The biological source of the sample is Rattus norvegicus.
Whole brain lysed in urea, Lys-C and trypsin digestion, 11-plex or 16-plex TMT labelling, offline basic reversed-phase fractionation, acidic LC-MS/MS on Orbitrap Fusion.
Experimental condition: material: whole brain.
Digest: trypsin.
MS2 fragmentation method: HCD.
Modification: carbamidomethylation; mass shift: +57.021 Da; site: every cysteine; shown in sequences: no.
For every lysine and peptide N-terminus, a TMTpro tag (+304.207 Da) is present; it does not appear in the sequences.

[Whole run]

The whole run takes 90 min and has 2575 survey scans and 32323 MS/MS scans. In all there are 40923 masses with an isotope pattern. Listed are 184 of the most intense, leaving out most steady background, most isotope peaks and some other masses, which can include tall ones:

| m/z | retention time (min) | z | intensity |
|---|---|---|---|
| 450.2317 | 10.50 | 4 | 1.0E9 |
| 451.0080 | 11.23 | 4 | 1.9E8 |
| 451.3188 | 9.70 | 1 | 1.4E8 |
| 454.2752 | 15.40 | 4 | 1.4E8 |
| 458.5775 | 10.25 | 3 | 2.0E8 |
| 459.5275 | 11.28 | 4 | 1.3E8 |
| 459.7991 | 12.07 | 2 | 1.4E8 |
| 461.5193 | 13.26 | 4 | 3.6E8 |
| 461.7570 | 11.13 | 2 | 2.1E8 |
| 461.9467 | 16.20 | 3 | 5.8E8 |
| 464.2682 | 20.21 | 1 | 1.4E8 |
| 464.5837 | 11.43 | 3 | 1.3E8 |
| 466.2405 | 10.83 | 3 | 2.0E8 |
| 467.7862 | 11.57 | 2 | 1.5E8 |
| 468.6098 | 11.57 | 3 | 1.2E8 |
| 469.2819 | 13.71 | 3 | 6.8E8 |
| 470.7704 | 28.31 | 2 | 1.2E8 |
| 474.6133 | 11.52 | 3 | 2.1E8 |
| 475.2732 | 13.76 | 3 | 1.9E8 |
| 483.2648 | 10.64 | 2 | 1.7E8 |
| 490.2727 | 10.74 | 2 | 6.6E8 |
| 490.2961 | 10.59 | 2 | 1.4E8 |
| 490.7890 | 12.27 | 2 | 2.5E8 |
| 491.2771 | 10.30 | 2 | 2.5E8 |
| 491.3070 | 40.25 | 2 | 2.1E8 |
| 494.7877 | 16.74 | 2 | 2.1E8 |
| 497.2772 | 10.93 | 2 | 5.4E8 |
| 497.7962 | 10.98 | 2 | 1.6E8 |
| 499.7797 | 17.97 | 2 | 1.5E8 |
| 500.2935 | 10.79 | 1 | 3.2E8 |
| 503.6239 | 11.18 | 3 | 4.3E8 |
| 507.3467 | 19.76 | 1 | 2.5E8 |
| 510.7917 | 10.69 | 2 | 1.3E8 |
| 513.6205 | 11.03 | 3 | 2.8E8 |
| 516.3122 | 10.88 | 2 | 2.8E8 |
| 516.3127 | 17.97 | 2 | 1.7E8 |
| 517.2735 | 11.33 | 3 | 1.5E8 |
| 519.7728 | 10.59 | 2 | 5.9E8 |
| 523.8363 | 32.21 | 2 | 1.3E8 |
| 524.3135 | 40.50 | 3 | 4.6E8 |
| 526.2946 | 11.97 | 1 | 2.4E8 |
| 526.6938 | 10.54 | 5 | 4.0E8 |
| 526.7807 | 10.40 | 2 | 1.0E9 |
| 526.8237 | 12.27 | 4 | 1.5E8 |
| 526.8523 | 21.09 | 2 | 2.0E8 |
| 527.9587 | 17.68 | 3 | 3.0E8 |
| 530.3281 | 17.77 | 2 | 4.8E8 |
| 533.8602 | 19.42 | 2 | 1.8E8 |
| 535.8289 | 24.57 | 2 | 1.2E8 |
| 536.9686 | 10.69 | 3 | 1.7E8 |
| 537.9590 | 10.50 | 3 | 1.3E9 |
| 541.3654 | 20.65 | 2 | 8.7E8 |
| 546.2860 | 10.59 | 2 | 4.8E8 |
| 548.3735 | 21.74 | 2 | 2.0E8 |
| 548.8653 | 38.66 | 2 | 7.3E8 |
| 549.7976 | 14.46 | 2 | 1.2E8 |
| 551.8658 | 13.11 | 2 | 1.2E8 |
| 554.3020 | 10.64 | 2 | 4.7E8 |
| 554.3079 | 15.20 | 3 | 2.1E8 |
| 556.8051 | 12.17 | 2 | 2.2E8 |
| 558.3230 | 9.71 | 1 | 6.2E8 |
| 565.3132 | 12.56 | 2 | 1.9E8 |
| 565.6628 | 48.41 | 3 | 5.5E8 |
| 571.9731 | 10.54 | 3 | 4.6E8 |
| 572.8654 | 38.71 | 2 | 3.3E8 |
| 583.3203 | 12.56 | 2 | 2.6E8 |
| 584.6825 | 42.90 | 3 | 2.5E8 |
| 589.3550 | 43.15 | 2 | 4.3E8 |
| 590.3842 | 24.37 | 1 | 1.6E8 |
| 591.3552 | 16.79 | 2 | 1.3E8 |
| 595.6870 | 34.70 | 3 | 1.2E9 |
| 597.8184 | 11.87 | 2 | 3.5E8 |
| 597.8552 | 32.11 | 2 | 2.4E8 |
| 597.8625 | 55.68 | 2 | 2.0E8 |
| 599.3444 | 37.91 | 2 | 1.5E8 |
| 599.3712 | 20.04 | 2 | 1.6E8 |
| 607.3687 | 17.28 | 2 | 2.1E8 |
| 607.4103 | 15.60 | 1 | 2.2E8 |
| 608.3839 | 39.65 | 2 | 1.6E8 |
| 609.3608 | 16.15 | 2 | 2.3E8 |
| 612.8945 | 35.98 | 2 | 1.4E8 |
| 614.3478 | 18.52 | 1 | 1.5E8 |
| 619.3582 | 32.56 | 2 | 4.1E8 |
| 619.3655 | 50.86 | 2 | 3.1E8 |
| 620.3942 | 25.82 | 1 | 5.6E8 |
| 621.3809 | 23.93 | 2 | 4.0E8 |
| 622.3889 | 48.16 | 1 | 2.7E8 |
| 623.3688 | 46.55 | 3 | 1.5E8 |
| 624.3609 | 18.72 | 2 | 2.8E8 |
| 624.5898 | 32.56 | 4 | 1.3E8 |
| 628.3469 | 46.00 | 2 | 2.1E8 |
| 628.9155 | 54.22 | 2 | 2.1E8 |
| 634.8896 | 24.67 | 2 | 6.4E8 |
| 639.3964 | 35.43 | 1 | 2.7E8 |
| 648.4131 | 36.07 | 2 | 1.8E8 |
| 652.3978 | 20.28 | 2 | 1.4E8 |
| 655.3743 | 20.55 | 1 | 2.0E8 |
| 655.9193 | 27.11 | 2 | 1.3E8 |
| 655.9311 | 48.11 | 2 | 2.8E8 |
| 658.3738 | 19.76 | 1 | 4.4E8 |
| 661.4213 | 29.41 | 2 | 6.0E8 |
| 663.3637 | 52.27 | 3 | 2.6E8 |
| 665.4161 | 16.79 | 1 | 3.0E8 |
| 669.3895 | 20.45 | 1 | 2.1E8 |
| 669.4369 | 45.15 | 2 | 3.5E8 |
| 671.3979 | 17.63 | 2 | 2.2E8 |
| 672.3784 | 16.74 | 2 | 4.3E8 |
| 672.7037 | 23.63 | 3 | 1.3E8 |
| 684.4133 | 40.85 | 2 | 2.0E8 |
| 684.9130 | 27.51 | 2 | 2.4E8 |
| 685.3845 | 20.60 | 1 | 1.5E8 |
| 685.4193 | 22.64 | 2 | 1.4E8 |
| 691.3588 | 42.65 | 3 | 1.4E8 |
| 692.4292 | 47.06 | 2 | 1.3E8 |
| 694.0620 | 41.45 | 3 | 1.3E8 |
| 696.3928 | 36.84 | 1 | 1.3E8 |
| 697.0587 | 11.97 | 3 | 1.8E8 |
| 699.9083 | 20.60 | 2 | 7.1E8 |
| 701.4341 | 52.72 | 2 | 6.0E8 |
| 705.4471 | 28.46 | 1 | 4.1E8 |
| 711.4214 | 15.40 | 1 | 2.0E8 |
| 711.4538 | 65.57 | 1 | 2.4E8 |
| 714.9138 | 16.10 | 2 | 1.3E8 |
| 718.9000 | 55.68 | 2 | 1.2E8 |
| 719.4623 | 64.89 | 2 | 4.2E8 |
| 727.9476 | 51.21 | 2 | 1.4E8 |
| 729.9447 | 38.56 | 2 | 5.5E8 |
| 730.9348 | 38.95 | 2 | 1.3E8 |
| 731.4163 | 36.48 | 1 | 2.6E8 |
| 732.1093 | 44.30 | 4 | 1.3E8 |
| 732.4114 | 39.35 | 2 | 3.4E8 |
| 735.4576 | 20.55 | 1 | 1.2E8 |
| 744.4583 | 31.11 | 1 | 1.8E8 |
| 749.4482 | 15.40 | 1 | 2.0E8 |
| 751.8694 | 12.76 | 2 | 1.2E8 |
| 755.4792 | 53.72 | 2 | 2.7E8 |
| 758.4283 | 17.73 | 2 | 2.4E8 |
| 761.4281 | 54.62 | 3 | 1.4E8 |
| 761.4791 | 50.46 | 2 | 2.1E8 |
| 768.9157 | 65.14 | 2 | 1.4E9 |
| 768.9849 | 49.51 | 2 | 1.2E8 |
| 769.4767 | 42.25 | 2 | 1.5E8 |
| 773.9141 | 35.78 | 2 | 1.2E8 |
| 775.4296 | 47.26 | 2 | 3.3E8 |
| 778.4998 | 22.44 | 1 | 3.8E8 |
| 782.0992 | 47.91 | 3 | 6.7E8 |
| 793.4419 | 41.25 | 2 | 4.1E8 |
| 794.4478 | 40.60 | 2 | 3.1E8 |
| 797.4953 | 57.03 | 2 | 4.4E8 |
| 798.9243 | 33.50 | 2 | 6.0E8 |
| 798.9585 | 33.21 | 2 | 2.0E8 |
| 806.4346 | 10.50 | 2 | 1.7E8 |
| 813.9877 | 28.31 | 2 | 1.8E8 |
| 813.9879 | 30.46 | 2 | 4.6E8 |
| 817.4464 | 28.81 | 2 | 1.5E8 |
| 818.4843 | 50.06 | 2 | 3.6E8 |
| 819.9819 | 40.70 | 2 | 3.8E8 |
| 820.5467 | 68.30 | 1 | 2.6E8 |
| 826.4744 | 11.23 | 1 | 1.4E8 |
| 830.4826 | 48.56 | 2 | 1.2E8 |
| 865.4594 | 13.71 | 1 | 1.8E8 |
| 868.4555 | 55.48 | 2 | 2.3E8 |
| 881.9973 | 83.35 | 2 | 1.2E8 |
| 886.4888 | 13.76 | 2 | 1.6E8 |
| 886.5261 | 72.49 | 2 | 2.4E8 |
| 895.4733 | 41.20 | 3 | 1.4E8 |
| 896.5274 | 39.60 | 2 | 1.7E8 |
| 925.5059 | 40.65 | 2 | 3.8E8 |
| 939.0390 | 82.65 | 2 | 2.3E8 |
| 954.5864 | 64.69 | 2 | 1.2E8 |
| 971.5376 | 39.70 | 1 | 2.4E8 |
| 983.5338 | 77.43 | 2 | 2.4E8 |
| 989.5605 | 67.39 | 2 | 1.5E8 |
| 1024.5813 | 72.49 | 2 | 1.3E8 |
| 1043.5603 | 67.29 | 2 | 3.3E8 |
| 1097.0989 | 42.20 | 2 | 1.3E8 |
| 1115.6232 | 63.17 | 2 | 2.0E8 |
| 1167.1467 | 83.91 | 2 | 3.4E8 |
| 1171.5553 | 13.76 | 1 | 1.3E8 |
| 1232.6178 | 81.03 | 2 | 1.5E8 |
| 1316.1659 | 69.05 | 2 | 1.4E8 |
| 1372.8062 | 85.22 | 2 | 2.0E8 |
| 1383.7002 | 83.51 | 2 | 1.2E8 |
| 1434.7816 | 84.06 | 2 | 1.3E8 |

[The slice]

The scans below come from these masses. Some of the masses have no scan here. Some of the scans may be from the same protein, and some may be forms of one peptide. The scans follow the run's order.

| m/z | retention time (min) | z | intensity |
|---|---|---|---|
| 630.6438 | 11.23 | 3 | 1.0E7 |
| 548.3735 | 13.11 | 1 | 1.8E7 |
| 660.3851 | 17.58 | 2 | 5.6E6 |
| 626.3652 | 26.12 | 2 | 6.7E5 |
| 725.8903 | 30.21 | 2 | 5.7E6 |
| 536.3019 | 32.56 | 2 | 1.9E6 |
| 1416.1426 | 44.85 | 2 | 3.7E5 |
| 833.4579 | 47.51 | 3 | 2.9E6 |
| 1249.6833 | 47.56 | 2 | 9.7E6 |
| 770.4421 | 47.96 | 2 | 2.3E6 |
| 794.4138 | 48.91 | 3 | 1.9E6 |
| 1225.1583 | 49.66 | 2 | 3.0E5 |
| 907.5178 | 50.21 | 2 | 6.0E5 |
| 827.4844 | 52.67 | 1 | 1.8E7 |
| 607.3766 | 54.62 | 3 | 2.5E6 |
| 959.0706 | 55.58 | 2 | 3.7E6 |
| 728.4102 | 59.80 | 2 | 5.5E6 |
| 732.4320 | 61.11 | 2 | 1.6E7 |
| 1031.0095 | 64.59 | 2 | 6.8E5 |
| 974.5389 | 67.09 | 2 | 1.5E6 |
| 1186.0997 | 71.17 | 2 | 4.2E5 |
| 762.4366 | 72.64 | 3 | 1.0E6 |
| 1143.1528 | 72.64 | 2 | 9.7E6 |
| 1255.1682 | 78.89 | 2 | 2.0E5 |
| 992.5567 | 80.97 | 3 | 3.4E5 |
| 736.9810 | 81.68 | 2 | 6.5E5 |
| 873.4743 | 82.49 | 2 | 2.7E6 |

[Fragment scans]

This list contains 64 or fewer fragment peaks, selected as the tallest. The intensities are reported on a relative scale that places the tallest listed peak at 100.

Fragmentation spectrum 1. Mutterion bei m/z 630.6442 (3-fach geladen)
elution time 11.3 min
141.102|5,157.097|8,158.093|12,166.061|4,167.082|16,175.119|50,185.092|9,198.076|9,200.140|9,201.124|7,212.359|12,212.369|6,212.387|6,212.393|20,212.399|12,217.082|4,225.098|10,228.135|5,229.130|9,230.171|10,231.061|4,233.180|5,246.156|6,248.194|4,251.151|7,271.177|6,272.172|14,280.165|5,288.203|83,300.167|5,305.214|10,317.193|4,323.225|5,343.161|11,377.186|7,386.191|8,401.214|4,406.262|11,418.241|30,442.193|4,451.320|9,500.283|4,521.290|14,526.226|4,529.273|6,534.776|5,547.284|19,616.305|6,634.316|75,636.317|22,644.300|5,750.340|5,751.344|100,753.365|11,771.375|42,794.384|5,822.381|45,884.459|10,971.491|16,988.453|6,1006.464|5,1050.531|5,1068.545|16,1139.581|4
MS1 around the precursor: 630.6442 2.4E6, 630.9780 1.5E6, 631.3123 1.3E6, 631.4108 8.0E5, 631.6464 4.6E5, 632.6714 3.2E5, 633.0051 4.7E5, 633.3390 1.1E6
Best hit: TDDDAPSLHSETAAR
P(correct): 99%
From: Metabotropic glutamate receptor 5 (Grm5, P31424)
What each peak is: 157.097 internal PS-CO; 158.093 y1-NH3; 167.082 internal PS-H2O; 175.119 y1; 185.092 internal PS; 201.124 internal SL; 217.082 internal SE; 225.098 internal HS; 229.130 y2-NH3; 231.061 internal DD; 246.156 y2; 251.151 internal LH; 300.167 y3-NH3; 305.214 intact tag; 317.193 y3; 377.186 y7-H2O++; 386.191 y7++; 401.214 y4-NH3; 406.262 b1; 418.241 y4; 521.290 b2; 529.273 y5-H2O; 534.776 y10++; 547.284 y5; 616.305 y6-H2O; 634.316 y6; 636.317 b3; 751.344 b4; 753.365 y7-H2O; 771.375 y7; 794.384 a5; 822.381 b5; 884.459 y8; 971.491 y9; 988.453 b7-H2O; 1006.464 b7; 1050.531 y10-H2O; 1068.545 y10; 1139.581 y11

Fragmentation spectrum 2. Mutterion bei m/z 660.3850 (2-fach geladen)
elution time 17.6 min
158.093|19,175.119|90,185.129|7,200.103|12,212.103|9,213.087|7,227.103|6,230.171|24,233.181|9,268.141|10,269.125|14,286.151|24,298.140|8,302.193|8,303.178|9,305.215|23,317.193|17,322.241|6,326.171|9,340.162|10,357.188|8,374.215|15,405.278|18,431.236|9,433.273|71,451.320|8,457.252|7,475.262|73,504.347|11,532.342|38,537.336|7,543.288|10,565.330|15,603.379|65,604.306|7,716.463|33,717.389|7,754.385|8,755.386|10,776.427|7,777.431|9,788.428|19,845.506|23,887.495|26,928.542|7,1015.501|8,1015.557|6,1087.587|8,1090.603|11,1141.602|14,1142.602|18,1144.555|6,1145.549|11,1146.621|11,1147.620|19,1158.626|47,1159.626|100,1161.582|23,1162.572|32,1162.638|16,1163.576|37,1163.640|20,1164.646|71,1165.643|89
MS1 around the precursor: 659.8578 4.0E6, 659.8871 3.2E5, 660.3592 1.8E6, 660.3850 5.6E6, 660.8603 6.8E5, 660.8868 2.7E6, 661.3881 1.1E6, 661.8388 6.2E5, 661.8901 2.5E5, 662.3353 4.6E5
Best hit: QVALEATQR
P(correct): 75%
Other candidates: QVALETAQR (25%)
From: Calcium-binding and coiled-coil domain-containing protein 2 (A0ABK0L586), if the peptide is right
What each peak is for the leading candidate: 158.093 y1-NH3; 175.119 y1; 286.151 y2-NH3; 303.178 y2; 305.215 intact tag; 405.278 a1; 433.273 b1; 457.252 y4-H2O; 475.262 y4; 504.347 a2; 532.342 b2; 603.379 b3; 604.306 y5; 716.463 b4; 717.389 y6; 788.428 y7; 845.506 b5; 887.495 y8

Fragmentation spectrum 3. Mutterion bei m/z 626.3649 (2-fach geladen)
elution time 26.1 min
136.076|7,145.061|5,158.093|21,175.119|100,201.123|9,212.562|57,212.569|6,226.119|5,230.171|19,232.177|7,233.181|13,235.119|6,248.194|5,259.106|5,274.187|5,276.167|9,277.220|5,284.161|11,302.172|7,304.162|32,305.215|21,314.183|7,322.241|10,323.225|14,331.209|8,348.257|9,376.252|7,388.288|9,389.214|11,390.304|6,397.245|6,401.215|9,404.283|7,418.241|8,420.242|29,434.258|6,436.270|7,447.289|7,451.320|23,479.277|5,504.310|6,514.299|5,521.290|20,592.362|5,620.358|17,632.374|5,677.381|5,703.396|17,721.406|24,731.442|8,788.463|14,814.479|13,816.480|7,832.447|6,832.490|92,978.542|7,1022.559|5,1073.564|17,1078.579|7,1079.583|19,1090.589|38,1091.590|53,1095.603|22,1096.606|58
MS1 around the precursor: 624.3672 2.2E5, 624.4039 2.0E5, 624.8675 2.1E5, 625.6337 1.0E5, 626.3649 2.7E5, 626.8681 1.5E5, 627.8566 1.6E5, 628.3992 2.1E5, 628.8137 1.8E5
Best hit: DTVTISGVR
P(correct): 99%
From: Lipopolysaccharide-responsive and beige-like anchor protein (Lrba, A0A0G2JYR4)
What each peak is: 145.061 internal SG; 158.093 y1-NH3; 175.119 y1; 201.123 internal TV; 274.187 y2; 284.161 internal TVT-H2O; 302.172 internal TVT; 305.215 intact tag; 314.183 y3-NH3; 331.209 y3; 401.215 y4-NH3; 418.241 y4; 420.242 b1; 514.299 y5-NH3; 521.290 b2; 592.362 a3; 620.358 b3; 632.374 y6; 703.396 b4-H2O; 721.406 b4; 731.442 y7; 814.479 y8-H2O; 816.480 b5-H2O; 832.490 y8; 978.542 b7

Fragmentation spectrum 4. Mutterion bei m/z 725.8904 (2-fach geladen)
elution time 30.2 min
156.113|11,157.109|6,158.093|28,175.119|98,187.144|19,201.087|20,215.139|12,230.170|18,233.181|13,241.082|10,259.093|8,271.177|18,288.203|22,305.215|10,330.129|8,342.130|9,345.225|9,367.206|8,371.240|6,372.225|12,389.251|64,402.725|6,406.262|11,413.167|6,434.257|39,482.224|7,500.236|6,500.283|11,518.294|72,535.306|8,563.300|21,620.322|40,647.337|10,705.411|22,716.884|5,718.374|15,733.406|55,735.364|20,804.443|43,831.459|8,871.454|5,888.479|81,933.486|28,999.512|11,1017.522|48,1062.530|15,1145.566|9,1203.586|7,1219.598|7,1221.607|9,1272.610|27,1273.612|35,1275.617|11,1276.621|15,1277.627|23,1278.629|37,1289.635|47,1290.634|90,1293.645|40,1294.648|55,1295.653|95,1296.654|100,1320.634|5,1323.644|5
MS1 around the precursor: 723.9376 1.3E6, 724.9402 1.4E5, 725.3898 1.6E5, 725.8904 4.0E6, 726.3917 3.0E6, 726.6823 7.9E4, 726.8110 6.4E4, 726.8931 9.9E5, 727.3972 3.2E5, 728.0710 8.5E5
Best hit: EEGLAEETLR
P(correct): 99%
From: WASH complex subunit 4 (Washc4, A0ABK0LHS6)
What each peak is: 157.109 y1-H2O; 158.093 y1-NH3; 175.119 y1; 187.144 internal TL-CO; 201.087 internal AE; 215.139 internal TL; 241.082 internal EE-H2O; 259.093 internal EE; 271.177 y2-NH3; 288.203 y2; 305.215 intact tag; 330.129 internal AEE; 371.240 y3-H2O; 372.225 y3-NH3; 389.251 y3; 406.262 a1; 434.257 b1; 500.283 y4-H2O; 518.294 y4; 535.306 a2; 563.300 b2; 620.322 b3; 647.337 y5; 705.411 a4; 716.884 parent-H2O++; 718.374 y6; 733.406 b4; 804.443 b5; 831.459 y7; 871.454 y8-NH3; 888.479 y8; 933.486 b6; 999.512 y9-H2O; 1017.522 y9; 1062.530 b7; 1145.566 b8-H2O

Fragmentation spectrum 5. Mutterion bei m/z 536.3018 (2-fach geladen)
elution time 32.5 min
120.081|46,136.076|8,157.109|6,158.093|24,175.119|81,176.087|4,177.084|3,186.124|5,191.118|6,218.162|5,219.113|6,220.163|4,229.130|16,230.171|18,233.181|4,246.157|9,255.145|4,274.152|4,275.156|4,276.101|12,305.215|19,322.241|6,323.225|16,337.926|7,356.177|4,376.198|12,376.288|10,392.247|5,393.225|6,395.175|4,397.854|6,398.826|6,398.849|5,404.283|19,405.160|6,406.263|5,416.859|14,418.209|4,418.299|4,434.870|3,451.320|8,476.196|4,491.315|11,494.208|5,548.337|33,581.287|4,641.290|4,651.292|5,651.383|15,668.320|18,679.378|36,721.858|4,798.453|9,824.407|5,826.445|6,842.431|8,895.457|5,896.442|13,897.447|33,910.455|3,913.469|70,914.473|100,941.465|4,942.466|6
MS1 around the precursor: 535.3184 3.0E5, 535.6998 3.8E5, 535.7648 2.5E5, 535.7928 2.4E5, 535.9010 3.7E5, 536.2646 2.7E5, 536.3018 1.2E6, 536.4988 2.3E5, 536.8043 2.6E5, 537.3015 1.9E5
Best hit: VSGMFAR
P(correct): 99%
From: Vesicular inhibitory amino acid transporter (Slc32a1, O35458)
What each peak is: 120.081 Imm-F; 157.109 y1-H2O; 158.093 y1-NH3; 175.119 y1; 191.118 internal FA-CO; 219.113 internal FA; 229.130 y2-NH3; 246.157 y2; 276.101 internal SGM; 305.215 intact tag; 376.198 y3-NH3; 376.288 a1; 393.225 y3; 404.283 b1; 491.315 b2; 548.337 b3; 581.287 y5; 651.292 y6-NH3; 651.383 a4; 668.320 y6; 679.378 b4; 798.453 a5; 826.445 b5

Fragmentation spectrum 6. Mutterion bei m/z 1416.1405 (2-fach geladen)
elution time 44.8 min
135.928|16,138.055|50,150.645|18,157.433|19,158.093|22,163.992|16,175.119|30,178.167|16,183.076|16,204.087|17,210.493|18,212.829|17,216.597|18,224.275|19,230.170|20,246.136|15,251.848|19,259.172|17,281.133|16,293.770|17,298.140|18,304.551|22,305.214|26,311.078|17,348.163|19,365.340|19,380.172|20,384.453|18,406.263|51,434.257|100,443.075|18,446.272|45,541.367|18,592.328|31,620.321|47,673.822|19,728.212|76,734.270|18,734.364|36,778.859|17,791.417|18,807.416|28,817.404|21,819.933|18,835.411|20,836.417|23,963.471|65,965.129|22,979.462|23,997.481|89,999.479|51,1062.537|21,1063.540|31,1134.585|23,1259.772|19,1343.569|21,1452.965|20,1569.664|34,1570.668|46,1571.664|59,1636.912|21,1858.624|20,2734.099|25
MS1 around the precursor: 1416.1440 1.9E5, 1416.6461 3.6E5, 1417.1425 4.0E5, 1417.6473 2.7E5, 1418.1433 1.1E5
Best hit: EGENTQVAEPEACDQMYESLAR
P(correct): 99%
From: Ubiquinol-cytochrome-c reductase complex assembly factor 2 (Uqcc2, B5DFN3)
What each peak is: 158.093 y1-NH3; 175.119 y1; 298.140 internal AEP; 305.214 intact tag; 406.263 a1; 434.257 b1; 446.272 y4; 592.328 a3; 620.321 b3; 734.364 b4; 807.416 a5; 817.404 b5-H2O; 835.411 b5; 963.471 b6; 979.462 y8-H2O; 997.481 y8; 1062.537 b7; 1343.569 y11; 1569.664 y13; 1570.668 y13 M+1; 1571.664 y13 M+2

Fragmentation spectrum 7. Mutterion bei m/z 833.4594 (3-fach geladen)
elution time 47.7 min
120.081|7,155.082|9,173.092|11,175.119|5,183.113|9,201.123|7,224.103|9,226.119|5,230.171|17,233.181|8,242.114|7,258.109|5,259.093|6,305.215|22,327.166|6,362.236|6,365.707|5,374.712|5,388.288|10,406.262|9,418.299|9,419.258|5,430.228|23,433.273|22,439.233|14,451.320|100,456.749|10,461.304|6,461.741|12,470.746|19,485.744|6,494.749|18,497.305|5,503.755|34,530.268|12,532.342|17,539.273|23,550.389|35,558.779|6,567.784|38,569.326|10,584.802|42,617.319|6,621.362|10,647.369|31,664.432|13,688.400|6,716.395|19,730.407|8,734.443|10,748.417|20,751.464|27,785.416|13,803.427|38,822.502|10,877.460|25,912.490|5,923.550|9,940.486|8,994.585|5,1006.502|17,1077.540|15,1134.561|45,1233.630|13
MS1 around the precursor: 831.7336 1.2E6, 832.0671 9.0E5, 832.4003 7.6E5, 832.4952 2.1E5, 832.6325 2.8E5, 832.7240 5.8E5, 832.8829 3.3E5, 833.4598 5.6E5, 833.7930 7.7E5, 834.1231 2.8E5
Best hit: QVDTEEAGVVTAATASNVK
P(correct): 99%
From: PC4 and SFRS1-interacting protein (Psip1, Q812D1)
What each peak is: 155.082 internal TA-H2O; 173.092 internal TA; 183.113 internal VT-H2O; 201.123 internal VT; 258.109 internal EAG; 259.093 internal EE; 305.215 intact tag; 433.273 b1; 451.320 y1; 532.342 b2; 550.389 y2; 647.369 b3; 664.432 y3; 730.407 b4-H2O; 734.443 y4-NH3; 748.417 b4; 751.464 y4; 822.502 y5; 877.460 b5; 923.550 y6; 994.585 y7; 1006.502 b6; 1077.540 b7; 1134.561 b8; 1233.630 b9

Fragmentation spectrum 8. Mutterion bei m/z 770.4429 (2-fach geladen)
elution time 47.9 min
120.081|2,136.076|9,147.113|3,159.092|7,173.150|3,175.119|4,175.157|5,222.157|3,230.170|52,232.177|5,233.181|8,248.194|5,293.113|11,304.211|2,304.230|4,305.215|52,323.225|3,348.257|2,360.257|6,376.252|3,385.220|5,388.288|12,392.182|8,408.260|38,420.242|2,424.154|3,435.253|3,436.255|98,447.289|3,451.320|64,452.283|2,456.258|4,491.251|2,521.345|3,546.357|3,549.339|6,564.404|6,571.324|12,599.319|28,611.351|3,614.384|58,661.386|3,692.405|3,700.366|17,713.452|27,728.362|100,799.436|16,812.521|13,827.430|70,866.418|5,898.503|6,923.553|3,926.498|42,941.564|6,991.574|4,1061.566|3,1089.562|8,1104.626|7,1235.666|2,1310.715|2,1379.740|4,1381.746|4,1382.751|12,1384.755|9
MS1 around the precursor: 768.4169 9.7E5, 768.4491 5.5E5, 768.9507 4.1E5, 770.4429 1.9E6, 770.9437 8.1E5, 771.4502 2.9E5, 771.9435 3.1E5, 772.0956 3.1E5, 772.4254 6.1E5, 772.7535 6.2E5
Best hit: MYEVVYK
P(correct): 99%
From: Prenylcysteine oxidase 1 (Pcyox1, Q99ML5)
What each peak is: 136.076 Imm-Y; 293.113 internal YE; 305.215 intact tag; 392.182 internal YEV; 408.260 a1; 436.255 b1; 451.320 y1; 491.251 internal YEVV; 571.324 a2; 599.319 b2; 614.384 y2; 700.366 a3; 713.452 y3; 728.362 b3; 799.436 a4; 812.521 y4; 827.430 b4; 898.503 a5; 923.553 y5-H2O; 926.498 b5; 941.564 y5; 1061.566 a6; 1089.562 b6; 1104.626 y6

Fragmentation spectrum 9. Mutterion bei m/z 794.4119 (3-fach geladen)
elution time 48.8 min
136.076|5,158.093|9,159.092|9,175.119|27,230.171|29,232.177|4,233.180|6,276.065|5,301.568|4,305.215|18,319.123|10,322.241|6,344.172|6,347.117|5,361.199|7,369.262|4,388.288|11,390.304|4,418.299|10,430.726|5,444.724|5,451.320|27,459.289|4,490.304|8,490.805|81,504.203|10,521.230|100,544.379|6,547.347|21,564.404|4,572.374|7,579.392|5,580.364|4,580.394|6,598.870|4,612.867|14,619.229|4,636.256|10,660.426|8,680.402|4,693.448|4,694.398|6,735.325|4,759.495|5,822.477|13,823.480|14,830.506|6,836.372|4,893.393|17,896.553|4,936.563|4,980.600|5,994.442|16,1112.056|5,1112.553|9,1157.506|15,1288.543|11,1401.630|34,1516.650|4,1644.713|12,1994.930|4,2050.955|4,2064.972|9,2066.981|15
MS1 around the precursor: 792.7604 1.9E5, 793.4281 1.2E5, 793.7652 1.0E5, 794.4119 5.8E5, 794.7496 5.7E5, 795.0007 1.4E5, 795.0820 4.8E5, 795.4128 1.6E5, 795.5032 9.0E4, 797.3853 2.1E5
Best hit: KGADIMYTGTVDCWR
P(correct): 99%
From: ADP/ATP translocase 1 (Slc25a4, Q05962)
What each peak is: 136.076 Imm-Y; 158.093 y1-NH3; 159.092 Imm-W; 175.119 y1; 276.065 internal DC; 305.215 intact tag; 319.123 internal CW-CO; 344.172 y2-NH3; 347.117 internal CW; 361.199 y2; 369.262 b1++; 490.805 b4++; 504.203 y3-NH3; 521.230 y3; 547.347 b5++; 612.867 b6++; 619.229 y4-NH3; 636.256 y4; 694.398 b7++; 735.325 y5; 836.372 y6; 893.393 y7; 980.600 b4; 994.442 y8; 1157.506 y9; 1288.543 y10; 1401.630 y11; 1516.650 y12; 1644.713 y14

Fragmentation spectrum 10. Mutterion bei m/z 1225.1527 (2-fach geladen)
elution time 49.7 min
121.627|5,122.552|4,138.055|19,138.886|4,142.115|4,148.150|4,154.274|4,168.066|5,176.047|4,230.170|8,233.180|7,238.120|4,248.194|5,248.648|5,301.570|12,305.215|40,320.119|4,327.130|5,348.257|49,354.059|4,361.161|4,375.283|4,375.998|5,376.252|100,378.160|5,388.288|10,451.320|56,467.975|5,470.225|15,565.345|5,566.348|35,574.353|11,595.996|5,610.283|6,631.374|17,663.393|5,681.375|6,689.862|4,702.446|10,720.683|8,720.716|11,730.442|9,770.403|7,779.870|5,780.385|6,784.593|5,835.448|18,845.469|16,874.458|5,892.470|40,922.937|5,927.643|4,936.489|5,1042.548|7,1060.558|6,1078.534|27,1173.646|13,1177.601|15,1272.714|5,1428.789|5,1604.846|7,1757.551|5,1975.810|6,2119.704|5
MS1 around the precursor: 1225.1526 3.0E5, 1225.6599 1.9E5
Best hit: APTGVDGTGLVVGEGPGDDK
P(correct): 99%
From: PH domain leucine-rich repeat protein phosphatase 1 (Phlpp1, Q9WTR8)
What each peak is: 305.215 intact tag; 327.130 internal GPGD; 348.257 a1; 376.252 b1; 451.320 y1; 470.225 internal PTGVD; 566.348 y2; 574.353 b3; 631.374 b4; 681.375 y3; 702.446 a5; 730.442 b5; 835.448 y5; 845.469 b6; 874.458 y6-H2O; 892.470 y6; 1042.548 b9-H2O; 1060.558 b9; 1078.534 y8; 1173.646 b10; 1177.601 y9; 1272.714 b11; 1604.846 y14

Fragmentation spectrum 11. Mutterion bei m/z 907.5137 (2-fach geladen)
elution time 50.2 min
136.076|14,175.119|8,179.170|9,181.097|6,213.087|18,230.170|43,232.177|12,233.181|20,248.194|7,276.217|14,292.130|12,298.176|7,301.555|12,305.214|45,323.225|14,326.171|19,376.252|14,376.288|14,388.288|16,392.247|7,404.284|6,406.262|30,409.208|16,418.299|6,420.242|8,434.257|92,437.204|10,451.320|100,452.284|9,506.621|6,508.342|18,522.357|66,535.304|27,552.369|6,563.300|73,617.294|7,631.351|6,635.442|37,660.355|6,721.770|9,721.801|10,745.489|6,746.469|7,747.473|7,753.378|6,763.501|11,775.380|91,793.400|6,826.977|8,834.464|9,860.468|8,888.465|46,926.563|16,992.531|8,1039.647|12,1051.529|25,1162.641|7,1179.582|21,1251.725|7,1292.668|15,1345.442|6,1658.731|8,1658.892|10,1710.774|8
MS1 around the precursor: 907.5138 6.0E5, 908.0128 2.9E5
Best hit: EEPDIYQIAK
P(correct): 99%
From: Tight junction protein ZO-1 (Tjp1, A0A0G2K2P5)
What each peak is: 136.076 Imm-Y; 213.087 internal PD; 292.130 internal YQ; 305.214 intact tag; 326.171 internal PDI; 406.262 a1; 434.257 b1; 451.320 y1; 522.357 y2; 535.304 a2; 563.300 b2; 617.294 internal PDIYQ; 635.442 y3; 660.355 b3; 745.489 y4-H2O; 746.469 y4-NH3; 763.501 y4; 775.380 b4; 860.468 a5; 888.465 b5; 926.563 y5; 1039.647 y6; 1051.529 b6; 1179.582 b7; 1251.725 y8; 1292.668 b8

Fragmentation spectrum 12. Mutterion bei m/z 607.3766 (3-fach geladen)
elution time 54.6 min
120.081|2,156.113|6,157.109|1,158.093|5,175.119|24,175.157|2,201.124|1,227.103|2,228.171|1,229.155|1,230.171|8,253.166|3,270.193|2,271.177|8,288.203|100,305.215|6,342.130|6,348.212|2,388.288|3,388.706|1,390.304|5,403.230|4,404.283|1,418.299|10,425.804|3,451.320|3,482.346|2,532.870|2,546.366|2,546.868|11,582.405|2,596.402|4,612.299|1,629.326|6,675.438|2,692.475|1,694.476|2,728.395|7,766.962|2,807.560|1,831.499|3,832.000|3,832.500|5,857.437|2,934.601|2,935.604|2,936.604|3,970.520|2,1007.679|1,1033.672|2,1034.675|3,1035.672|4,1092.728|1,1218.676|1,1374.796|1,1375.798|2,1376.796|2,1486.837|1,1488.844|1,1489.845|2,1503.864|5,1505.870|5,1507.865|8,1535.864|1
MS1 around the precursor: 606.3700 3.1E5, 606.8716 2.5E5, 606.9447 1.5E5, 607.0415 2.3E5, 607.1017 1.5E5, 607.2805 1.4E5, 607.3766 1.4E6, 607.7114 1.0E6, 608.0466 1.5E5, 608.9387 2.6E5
Best hit: IKLEVPEDLR
P(correct): 99%
From: Fragile X messenger ribonucleoprotein 1 (Fmr1, Q80WE1)
What each peak is: 157.109 y1-H2O; 158.093 y1-NH3; 175.119 y1; 227.103 internal PE; 270.193 y2-H2O; 271.177 y2-NH3; 288.203 y2; 305.215 intact tag; 342.130 internal PED; 390.304 a1; 403.230 y3; 418.299 b1; 425.804 b2++; 482.346 b3++; 546.868 b4++; 596.402 b5++; 612.299 y5-NH3; 629.326 y5; 675.438 internal KLE; 728.395 y6; 766.962 b8++; 857.437 y7; 970.520 y8; 1092.728 b4

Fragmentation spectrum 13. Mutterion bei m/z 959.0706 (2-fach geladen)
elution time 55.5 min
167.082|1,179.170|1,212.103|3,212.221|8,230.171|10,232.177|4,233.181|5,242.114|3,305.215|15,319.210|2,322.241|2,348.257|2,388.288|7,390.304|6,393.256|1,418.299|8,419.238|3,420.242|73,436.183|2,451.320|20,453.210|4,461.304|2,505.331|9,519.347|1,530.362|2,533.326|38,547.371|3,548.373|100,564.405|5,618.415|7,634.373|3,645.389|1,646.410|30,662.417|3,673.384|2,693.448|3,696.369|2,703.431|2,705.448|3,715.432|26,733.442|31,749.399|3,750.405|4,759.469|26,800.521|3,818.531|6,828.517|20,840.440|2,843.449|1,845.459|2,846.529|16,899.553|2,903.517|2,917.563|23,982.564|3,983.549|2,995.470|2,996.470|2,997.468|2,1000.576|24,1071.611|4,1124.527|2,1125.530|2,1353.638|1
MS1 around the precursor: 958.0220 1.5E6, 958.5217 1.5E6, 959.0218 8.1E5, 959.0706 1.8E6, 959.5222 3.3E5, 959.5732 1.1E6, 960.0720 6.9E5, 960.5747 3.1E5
Best hit: DIISLAPGSPNPK
P(correct): 99%
From: Kynurenine/alpha-aminoadipate aminotransferase, mitochondrial (Aadat, Q64602)
What each peak is: 212.103 internal PN; 242.114 internal PGS; 305.215 intact tag; 420.242 b1; 451.320 y1; 453.210 internal PGSPN; 505.331 a2; 530.362 y2-H2O; 533.326 b2; 548.373 y2; 618.415 a3; 645.389 y3-NH3; 646.410 b3; 662.417 y3; 705.448 a4; 715.432 b4-H2O; 733.442 b4; 759.469 y4; 818.531 a5; 828.517 b5-H2O; 846.529 b5; 899.553 b6-H2O; 903.517 y6; 917.563 b6; 982.564 y7-H2O; 983.549 y7-NH3; 1000.576 y7; 1071.611 y8
Probable second peptide in the scan: ITDDMDQVELK, 2+, precursor 958.02. Ions: 519.347 b2; 564.405 y2; 634.373 b3; 693.448 y3; 749.399 b4; 995.470 b6

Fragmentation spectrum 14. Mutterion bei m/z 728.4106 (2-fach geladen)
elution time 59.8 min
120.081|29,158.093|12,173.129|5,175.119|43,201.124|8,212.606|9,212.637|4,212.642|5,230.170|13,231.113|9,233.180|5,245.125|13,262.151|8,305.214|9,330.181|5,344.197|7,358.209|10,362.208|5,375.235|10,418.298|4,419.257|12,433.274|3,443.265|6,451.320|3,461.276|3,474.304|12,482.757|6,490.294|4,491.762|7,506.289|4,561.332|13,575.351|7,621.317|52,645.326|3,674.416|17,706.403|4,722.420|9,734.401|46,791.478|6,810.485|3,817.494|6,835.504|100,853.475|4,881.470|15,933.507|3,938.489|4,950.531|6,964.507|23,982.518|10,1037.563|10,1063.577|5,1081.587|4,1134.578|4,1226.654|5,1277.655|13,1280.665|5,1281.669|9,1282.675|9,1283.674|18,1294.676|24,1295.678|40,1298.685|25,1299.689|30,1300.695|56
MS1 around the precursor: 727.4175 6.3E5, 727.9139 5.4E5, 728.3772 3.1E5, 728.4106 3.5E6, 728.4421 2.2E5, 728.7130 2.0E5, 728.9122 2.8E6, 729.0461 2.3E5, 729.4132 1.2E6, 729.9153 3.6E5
Best hit: NSDLFTVLSR
P(correct): 99%
From: FRY microtubule binding protein (Fry, A0A096MKB4)
What each peak is: 120.081 Imm-F; 158.093 y1-NH3; 173.129 internal TV-CO; 175.119 y1; 201.124 internal TV; 245.125 y2-NH3; 262.151 y2; 305.214 intact tag; 344.197 internal LFT-H2O; 358.209 y3-NH3; 362.208 internal LFT; 375.235 y3; 419.257 b1; 461.276 internal LFTV; 474.304 y4; 506.289 b2; 575.351 y5; 621.317 b3; 706.403 a4; 722.420 y6; 734.401 b4; 817.494 y7-H2O; 835.504 y7; 853.475 a5; 881.470 b5; 933.507 y8-NH3; 950.531 y8; 964.507 b6-H2O; 982.518 b6; 1037.563 y9; 1063.577 b7-H2O; 1081.587 b7

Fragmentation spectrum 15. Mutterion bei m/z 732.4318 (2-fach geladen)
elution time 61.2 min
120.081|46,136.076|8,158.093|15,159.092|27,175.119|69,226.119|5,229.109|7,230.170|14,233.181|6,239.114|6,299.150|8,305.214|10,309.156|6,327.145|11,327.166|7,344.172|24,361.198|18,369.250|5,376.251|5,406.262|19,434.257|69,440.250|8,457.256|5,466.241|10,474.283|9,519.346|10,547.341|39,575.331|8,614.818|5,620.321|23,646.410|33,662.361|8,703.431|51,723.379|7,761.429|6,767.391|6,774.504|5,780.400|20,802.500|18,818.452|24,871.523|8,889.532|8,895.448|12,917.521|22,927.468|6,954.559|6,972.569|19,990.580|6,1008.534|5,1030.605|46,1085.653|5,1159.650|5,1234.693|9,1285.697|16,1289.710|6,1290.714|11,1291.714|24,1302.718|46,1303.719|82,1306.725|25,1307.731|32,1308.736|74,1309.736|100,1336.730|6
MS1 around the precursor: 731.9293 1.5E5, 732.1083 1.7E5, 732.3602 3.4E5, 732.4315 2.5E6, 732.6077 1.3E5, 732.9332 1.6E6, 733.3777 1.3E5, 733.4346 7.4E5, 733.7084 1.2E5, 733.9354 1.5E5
Best hit: EIVGVSTIWR
P(correct): 99%
From: Acyl-CoA thioesterase 9 (Acot9, F7ETS0)
What each peak is: 158.093 y1-NH3; 159.092 Imm-W; 175.119 y1; 305.214 intact tag; 344.172 y2-NH3; 361.198 y2; 369.250 internal IVGV; 406.262 a1; 434.257 b1; 457.256 y3-NH3; 474.283 y3; 519.346 a2; 547.341 b2; 575.331 y4; 646.410 b3; 662.361 y5; 703.431 b4; 761.429 y6; 774.504 a5; 802.500 b5; 818.452 y7; 871.523 b6-H2O; 889.532 b6; 917.521 y8; 972.569 b7-H2O; 990.580 b7; 1030.605 y9; 1085.653 b8-H2O

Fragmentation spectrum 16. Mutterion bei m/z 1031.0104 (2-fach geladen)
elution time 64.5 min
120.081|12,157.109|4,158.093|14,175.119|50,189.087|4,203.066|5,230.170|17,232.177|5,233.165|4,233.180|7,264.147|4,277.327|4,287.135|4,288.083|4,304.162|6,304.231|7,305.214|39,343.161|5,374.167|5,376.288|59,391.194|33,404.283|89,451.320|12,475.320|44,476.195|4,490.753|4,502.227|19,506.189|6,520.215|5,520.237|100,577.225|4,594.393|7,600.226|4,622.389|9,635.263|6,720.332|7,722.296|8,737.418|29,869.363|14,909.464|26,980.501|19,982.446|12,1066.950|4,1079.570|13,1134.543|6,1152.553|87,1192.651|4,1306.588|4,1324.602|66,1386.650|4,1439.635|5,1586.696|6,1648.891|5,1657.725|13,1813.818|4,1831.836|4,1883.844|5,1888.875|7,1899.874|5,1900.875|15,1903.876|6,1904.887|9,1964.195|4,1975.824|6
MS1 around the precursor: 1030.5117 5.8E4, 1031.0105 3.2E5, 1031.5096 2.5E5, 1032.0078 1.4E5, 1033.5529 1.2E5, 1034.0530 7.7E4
Best hit: VAFDGDAVLFSDESER
P(correct): 99%
From: 5'-nucleotidase, cytosolic IA (Nt5c1a, A0A8I5ZYY7)
What each peak is: 120.081 Imm-F; 157.109 y1-H2O; 158.093 y1-NH3; 175.119 y1; 203.066 internal SD; 287.135 y2-NH3; 288.083 internal DGD; 304.162 y2; 305.214 intact tag; 343.161 internal GDAV; 374.167 y3-NH3; 376.288 a1; 391.194 y3; 404.283 b1; 475.320 b2; 502.227 y4-H2O; 520.237 y4; 594.393 a3; 622.389 b3; 635.263 y5; 722.296 y6; 737.418 b4; 869.363 y7; 909.464 b6; 980.501 b7; 982.446 y8; 1079.570 b8; 1134.543 y10-H2O; 1152.553 y10; 1192.651 b9; 1306.588 y12-H2O; 1324.602 y12; 1439.635 y13; 1586.696 y14; 1657.725 y15

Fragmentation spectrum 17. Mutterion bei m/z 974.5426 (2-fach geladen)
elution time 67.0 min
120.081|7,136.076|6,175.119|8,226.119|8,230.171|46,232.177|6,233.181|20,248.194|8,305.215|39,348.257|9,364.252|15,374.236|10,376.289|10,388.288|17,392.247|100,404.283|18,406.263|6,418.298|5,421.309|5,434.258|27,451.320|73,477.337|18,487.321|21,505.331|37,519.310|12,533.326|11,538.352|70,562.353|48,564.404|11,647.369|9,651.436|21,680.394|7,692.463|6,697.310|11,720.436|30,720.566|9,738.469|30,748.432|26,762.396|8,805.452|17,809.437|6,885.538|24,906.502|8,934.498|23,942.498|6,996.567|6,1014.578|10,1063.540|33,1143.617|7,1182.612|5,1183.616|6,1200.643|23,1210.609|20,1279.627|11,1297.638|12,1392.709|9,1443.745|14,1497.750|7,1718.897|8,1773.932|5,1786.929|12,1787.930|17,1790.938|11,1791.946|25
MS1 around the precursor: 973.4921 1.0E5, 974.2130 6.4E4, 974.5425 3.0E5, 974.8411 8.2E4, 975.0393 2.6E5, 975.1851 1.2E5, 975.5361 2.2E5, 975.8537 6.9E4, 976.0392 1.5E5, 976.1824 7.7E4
Best hit: SIGWGEEFSLSK
P(correct): 99%
From: Protein archease (Zbtb8os, A0ABK0LUJ7)
What each peak is: 120.081 Imm-F; 305.215 intact tag; 364.252 a1; 392.247 b1; 451.320 y1; 477.337 a2; 487.321 b2-H2O; 505.331 b2; 538.352 y2; 562.353 b3; 651.436 y3; 720.436 a4; 738.469 y4; 748.432 b4; 805.452 b5; 885.538 y5; 906.502 a6; 934.498 b6; 996.567 y6-H2O; 1014.578 y6; 1063.540 b7; 1143.617 y7; 1182.612 a8; 1183.616 y8-NH3; 1200.643 y8; 1210.609 b8; 1279.627 b9-H2O; 1297.638 b9; 1392.709 b10-H2O; 1443.745 y10; 1497.750 b11

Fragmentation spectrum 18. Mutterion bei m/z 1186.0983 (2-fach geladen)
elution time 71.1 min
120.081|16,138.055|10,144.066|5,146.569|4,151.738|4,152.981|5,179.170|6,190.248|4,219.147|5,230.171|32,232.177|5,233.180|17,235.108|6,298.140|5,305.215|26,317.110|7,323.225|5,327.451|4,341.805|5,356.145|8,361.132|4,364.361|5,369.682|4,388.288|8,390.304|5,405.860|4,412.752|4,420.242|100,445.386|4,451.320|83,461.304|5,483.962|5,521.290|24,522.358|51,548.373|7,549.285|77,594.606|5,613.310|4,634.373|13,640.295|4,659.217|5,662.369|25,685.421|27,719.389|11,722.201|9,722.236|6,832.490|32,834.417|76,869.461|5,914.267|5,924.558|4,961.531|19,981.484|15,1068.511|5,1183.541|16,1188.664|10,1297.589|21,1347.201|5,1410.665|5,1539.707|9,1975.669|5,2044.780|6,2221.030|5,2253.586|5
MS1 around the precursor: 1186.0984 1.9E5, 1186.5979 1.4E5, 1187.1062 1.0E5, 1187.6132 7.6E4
Best hit: DEIGDFSDNIEFYAK
P(correct): 99%
From: Nuclear pore complex protein Nup107 (Nup107, P52590)
What each peak is: 120.081 Imm-F; 235.108 internal FS; 305.215 intact tag; 317.110 internal SDN; 420.242 b1; 451.320 y1; 521.290 a2; 522.358 y2; 549.285 b2; 634.373 a3; 662.369 b3; 685.421 y3; 719.389 b4; 832.490 y4; 834.417 b5; 961.531 y5; 981.484 b6; 1068.511 b7; 1183.541 b8; 1188.664 y7; 1297.589 b9; 1410.665 b10; 1539.707 b11

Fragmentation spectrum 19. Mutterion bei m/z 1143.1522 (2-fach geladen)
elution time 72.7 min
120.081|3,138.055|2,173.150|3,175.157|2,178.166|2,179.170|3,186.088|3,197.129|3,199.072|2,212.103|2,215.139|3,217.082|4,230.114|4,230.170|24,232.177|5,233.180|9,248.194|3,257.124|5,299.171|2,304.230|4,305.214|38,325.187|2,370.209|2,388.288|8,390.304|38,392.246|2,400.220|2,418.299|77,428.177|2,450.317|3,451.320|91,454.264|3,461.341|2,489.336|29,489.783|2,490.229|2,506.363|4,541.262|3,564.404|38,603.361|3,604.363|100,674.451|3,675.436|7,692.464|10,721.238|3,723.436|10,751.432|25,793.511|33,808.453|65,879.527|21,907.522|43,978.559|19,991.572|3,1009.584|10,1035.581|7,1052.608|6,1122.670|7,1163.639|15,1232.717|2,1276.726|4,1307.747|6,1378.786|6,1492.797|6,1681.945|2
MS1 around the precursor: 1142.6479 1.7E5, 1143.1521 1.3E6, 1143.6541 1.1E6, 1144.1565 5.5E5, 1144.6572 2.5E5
Best hit: LADFGVAGQLTDTQIK
P(correct): 99%
From: Serine/threonine-protein kinase 24 (Stk24, B0LT89)
What each peak is: 120.081 Imm-F; 186.088 internal GQ; 197.129 internal LT-H2O; 199.072 internal TD-H2O; 212.103 internal TQ-H2O; 215.139 internal LT; 217.082 internal TD; 230.114 internal TQ; 257.124 internal AGQ; 299.171 internal GQL; 305.214 intact tag; 370.209 internal AGQL; 390.304 a1; 400.220 internal GQLT; 418.299 b1; 451.320 y1; 461.341 a2; 489.336 b2; 564.404 y2; 604.363 b3; 674.451 y3-H2O; 675.436 y3-NH3; 692.464 y3; 723.436 a4; 751.432 b4; 793.511 y4; 808.453 b5; 879.527 a6; 907.522 b6; 978.559 b7; 991.572 y6-H2O; 1009.584 y6; 1035.581 b8; 1122.670 y7; 1163.639 b9; 1232.717 y8-H2O; 1276.726 b10; 1307.747 y9; 1378.786 y10; 1492.797 b12; 1681.945 y13

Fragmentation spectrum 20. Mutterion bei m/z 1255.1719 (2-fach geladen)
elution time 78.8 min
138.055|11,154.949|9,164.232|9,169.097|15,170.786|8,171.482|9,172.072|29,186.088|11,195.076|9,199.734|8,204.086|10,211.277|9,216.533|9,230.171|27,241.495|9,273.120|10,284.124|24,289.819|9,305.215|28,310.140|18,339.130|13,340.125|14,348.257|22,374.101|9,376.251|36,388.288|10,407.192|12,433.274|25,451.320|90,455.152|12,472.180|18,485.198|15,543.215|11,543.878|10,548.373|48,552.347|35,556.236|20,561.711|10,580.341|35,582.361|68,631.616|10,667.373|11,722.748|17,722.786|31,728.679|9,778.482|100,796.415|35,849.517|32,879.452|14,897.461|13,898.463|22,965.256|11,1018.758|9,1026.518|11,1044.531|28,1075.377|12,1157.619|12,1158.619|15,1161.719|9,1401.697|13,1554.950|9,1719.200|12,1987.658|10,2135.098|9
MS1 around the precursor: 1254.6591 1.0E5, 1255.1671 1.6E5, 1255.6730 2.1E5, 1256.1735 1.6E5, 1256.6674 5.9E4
Best hit: AGFSETFLNEM(+15.99)IAPVMK
P(correct): 99%
From: Prenylcysteine oxidase 1 (Pcyox1, Q99ML5)
What each peak is: 169.097 internal AP; 305.215 intact tag; 348.257 a1; 376.251 b1; 433.274 b2; 451.320 y1; 552.347 a3; 580.341 b3; 582.361 y2; 667.373 b4; 778.482 y4; 796.415 b5; 849.517 y5; 879.452 b6-H2O; 897.461 b6; 1026.518 b7-H2O; 1044.531 b7; 1157.619 b8; 1158.619 b8 M+1

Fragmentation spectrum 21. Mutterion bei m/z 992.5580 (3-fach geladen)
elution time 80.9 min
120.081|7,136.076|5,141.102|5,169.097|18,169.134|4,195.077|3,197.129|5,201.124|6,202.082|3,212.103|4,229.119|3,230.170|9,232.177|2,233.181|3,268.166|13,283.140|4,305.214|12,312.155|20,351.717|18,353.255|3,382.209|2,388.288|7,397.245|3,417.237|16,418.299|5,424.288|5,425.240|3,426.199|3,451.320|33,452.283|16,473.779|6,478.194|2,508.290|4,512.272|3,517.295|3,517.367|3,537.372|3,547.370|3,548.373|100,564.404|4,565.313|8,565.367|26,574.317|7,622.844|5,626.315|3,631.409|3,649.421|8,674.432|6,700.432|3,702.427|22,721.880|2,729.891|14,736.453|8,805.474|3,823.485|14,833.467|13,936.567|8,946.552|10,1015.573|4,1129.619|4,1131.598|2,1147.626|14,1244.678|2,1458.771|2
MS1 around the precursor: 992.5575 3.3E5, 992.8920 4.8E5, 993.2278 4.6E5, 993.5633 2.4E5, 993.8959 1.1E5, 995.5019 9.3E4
Best hit: FLHMLSNPVDLSNPAVISSTPK
P(correct): 99%
From: Ral GTPase-activating protein subunit beta (Ralgapb, P86410)
What each peak is: 120.081 Imm-F; 141.102 internal PA-CO; 169.097 internal PA; 169.134 internal PV-CO; 197.129 internal PV; 201.124 internal LS; 202.082 internal SN; 212.103 internal NP; 229.119 internal DL; 268.166 internal PAV; 283.140 internal NPA; 305.214 intact tag; 312.155 internal PVD; 351.717 b3++; 382.209 internal NPAV; 417.237 b4++; 424.288 a1; 425.240 internal PVDL; 426.199 internal NPVD; 451.320 y1; 452.283 b1; 473.779 b5++; 508.290 b6-H2O++; 512.272 internal PVDLS; 517.295 b6++; 537.372 a2; 548.373 y2; 565.313 b7-H2O++; 565.367 b2; 574.317 b7++; 622.844 b8++; 626.315 internal PVDLSN; 631.409 y3-H2O; 649.421 y3; 674.432 a3; 702.427 b3; 729.891 b10++; 736.453 y4; 805.474 y5-H2O; 823.485 y5; 833.467 b4; 936.567 y6; 946.552 b5; 1129.619 b7-H2O; 1147.626 b7; 1244.678 b8; 1458.771 b10

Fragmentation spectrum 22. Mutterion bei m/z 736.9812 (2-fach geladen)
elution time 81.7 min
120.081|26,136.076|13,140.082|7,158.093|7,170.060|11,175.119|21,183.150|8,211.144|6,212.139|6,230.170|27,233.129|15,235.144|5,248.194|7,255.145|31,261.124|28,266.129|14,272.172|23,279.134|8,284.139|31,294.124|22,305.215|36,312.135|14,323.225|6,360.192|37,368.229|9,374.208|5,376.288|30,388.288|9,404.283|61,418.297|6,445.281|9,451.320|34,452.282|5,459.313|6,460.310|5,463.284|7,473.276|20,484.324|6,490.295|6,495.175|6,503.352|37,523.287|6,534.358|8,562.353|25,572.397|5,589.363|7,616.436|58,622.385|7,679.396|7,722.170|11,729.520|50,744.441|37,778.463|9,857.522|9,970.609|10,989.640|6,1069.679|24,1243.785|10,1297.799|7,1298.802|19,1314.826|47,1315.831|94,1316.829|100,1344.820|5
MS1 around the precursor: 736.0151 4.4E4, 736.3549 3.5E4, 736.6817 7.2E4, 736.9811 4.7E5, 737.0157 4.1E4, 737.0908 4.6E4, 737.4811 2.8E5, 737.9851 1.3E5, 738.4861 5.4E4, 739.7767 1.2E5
Best hit: VVLIPYVLPR
P(correct): 99%
From: Acetoacetyl-CoA synthetase (Aacs, Q9JMI1)
What each peak is: 136.076 Imm-Y; 158.093 y1-NH3; 175.119 y1; 255.145 y2-NH3; 272.172 y2; 305.215 intact tag; 360.192 internal PYV; 368.229 y3-NH3; 374.208 internal IPY; 376.288 a1; 404.283 b1; 473.276 internal IPYV; 484.324 y4; 503.352 b2; 616.436 b3; 729.520 b4; 744.441 y6; 857.522 y7; 970.609 y8; 989.640 b6; 1069.679 y9

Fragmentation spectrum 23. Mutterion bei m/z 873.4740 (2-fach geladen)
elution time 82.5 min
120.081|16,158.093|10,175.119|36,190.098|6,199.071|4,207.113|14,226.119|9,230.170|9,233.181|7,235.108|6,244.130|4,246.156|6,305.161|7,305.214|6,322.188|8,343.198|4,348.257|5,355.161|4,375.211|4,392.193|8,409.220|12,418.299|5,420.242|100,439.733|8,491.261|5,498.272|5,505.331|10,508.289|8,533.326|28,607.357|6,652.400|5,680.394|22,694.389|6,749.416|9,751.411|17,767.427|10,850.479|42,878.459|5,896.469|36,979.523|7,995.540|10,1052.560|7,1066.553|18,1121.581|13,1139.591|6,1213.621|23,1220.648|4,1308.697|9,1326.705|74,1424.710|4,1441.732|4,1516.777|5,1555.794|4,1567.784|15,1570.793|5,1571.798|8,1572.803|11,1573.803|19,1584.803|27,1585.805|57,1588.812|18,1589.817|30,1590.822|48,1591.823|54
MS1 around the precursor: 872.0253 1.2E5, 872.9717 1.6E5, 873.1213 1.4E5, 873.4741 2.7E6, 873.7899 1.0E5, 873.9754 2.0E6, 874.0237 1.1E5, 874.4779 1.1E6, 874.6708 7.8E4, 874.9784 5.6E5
Best hit: DIFSEVGSVVSFR
P(correct): 99%
From: Cleavage stimulation factor subunit 2, tau variant (Cstf2t, A0ABK0L6W5)
What each peak is: 120.081 Imm-F; 158.093 y1-NH3; 175.119 y1; 207.113 internal FS-CO; 226.119 internal VGS-H2O; 235.108 internal FS; 244.130 internal VGS; 305.161 y2-NH3; 305.214 intact tag; 322.188 y2; 343.198 internal VGSV; 392.193 y3-NH3; 409.220 y3; 420.242 b1; 491.261 y4-NH3; 505.331 a2; 508.289 y4; 533.326 b2; 607.357 y5; 652.400 a3; 680.394 b3; 694.389 y6; 749.416 b4-H2O; 751.411 y7; 767.427 b4; 850.479 y8; 878.459 b5-H2O; 896.469 b5; 979.523 y9; 995.540 b6; 1052.560 b7; 1066.553 y10; 1121.581 b8-H2O; 1139.591 b8; 1213.621 y11; 1220.648 b9-H2O; 1308.697 y12-H2O; 1326.705 y12

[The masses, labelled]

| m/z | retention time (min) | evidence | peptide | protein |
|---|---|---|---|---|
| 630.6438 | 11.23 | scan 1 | TDDDAPSLHSETAAR | Grm5 |
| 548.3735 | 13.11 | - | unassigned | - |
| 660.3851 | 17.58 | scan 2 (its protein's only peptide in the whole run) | QVALEATQR (uncertain) | Calcium-binding and coiled-coil domain-containing protein 2 (A0ABK0L586), if the peptide is right (rests on one peptide) |
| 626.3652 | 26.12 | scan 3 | DTVTISGVR | Lrba |
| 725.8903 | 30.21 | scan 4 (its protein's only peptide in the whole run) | EEGLAEETLR | Washc4 (rests on one peptide) |
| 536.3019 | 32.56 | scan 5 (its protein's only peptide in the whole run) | VSGMFAR | Slc32a1 (rests on one peptide) |
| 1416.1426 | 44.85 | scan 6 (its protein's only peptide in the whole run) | EGENTQVAEPEACDQMYESLAR | Uqcc2 (rests on one peptide) |
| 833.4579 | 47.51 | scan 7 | QVDTEEAGVVTAATASNVK | Psip1 |
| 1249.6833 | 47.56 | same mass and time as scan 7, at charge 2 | QVDTEEAGVVTAATASNVK | Psip1 |
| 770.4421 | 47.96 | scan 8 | MYEVVYK | Pcyox1 |
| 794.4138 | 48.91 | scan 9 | KGADIMYTGTVDCWR | Slc25a4 |
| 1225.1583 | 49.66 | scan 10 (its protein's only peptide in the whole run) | APTGVDGTGLVVGEGPGDDK | Phlpp1 (rests on one peptide) |
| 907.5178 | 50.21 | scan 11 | EEPDIYQIAK | Tjp1 |
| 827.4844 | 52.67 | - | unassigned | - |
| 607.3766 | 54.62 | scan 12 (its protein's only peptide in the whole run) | IKLEVPEDLR | Fmr1 (rests on one peptide) |
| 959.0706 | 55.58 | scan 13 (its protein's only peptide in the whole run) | DIISLAPGSPNPK | Aadat (rests on one peptide) |
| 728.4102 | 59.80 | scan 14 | NSDLFTVLSR | Fry |
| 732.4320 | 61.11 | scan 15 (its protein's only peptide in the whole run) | EIVGVSTIWR | Acot9 (rests on one peptide) |
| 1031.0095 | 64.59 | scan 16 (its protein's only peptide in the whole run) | VAFDGDAVLFSDESER | Nt5c1a (rests on one peptide) |
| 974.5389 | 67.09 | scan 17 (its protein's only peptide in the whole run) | SIGWGEEFSLSK | Zbtb8os (rests on one peptide) |
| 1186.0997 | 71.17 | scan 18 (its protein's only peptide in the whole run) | DEIGDFSDNIEFYAK | Nup107 (rests on one peptide) |
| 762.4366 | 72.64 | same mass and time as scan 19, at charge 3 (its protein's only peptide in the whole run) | LADFGVAGQLTDTQIK | Stk24 (rests on one peptide) |
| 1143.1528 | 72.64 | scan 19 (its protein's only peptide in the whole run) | LADFGVAGQLTDTQIK | Stk24 (rests on one peptide) |
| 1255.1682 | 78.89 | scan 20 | AGFSETFLNEM(+15.99)IAPVMK | Pcyox1 |
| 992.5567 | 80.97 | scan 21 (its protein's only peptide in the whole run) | FLHMLSNPVDLSNPAVISSTPK | Ralgapb (rests on one peptide) |
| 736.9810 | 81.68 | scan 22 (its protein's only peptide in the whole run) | VVLIPYVLPR | Aacs (rests on one peptide) |
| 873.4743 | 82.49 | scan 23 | DIFSEVGSVVSFR | Cstf2t |

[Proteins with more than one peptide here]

- Scans 8 and 20: 2 peptides of Prenylcysteine oxidase 1 (Pcyox1, Q99ML5). These scans cover residues 206-222 and 291-297 of its 504 residues.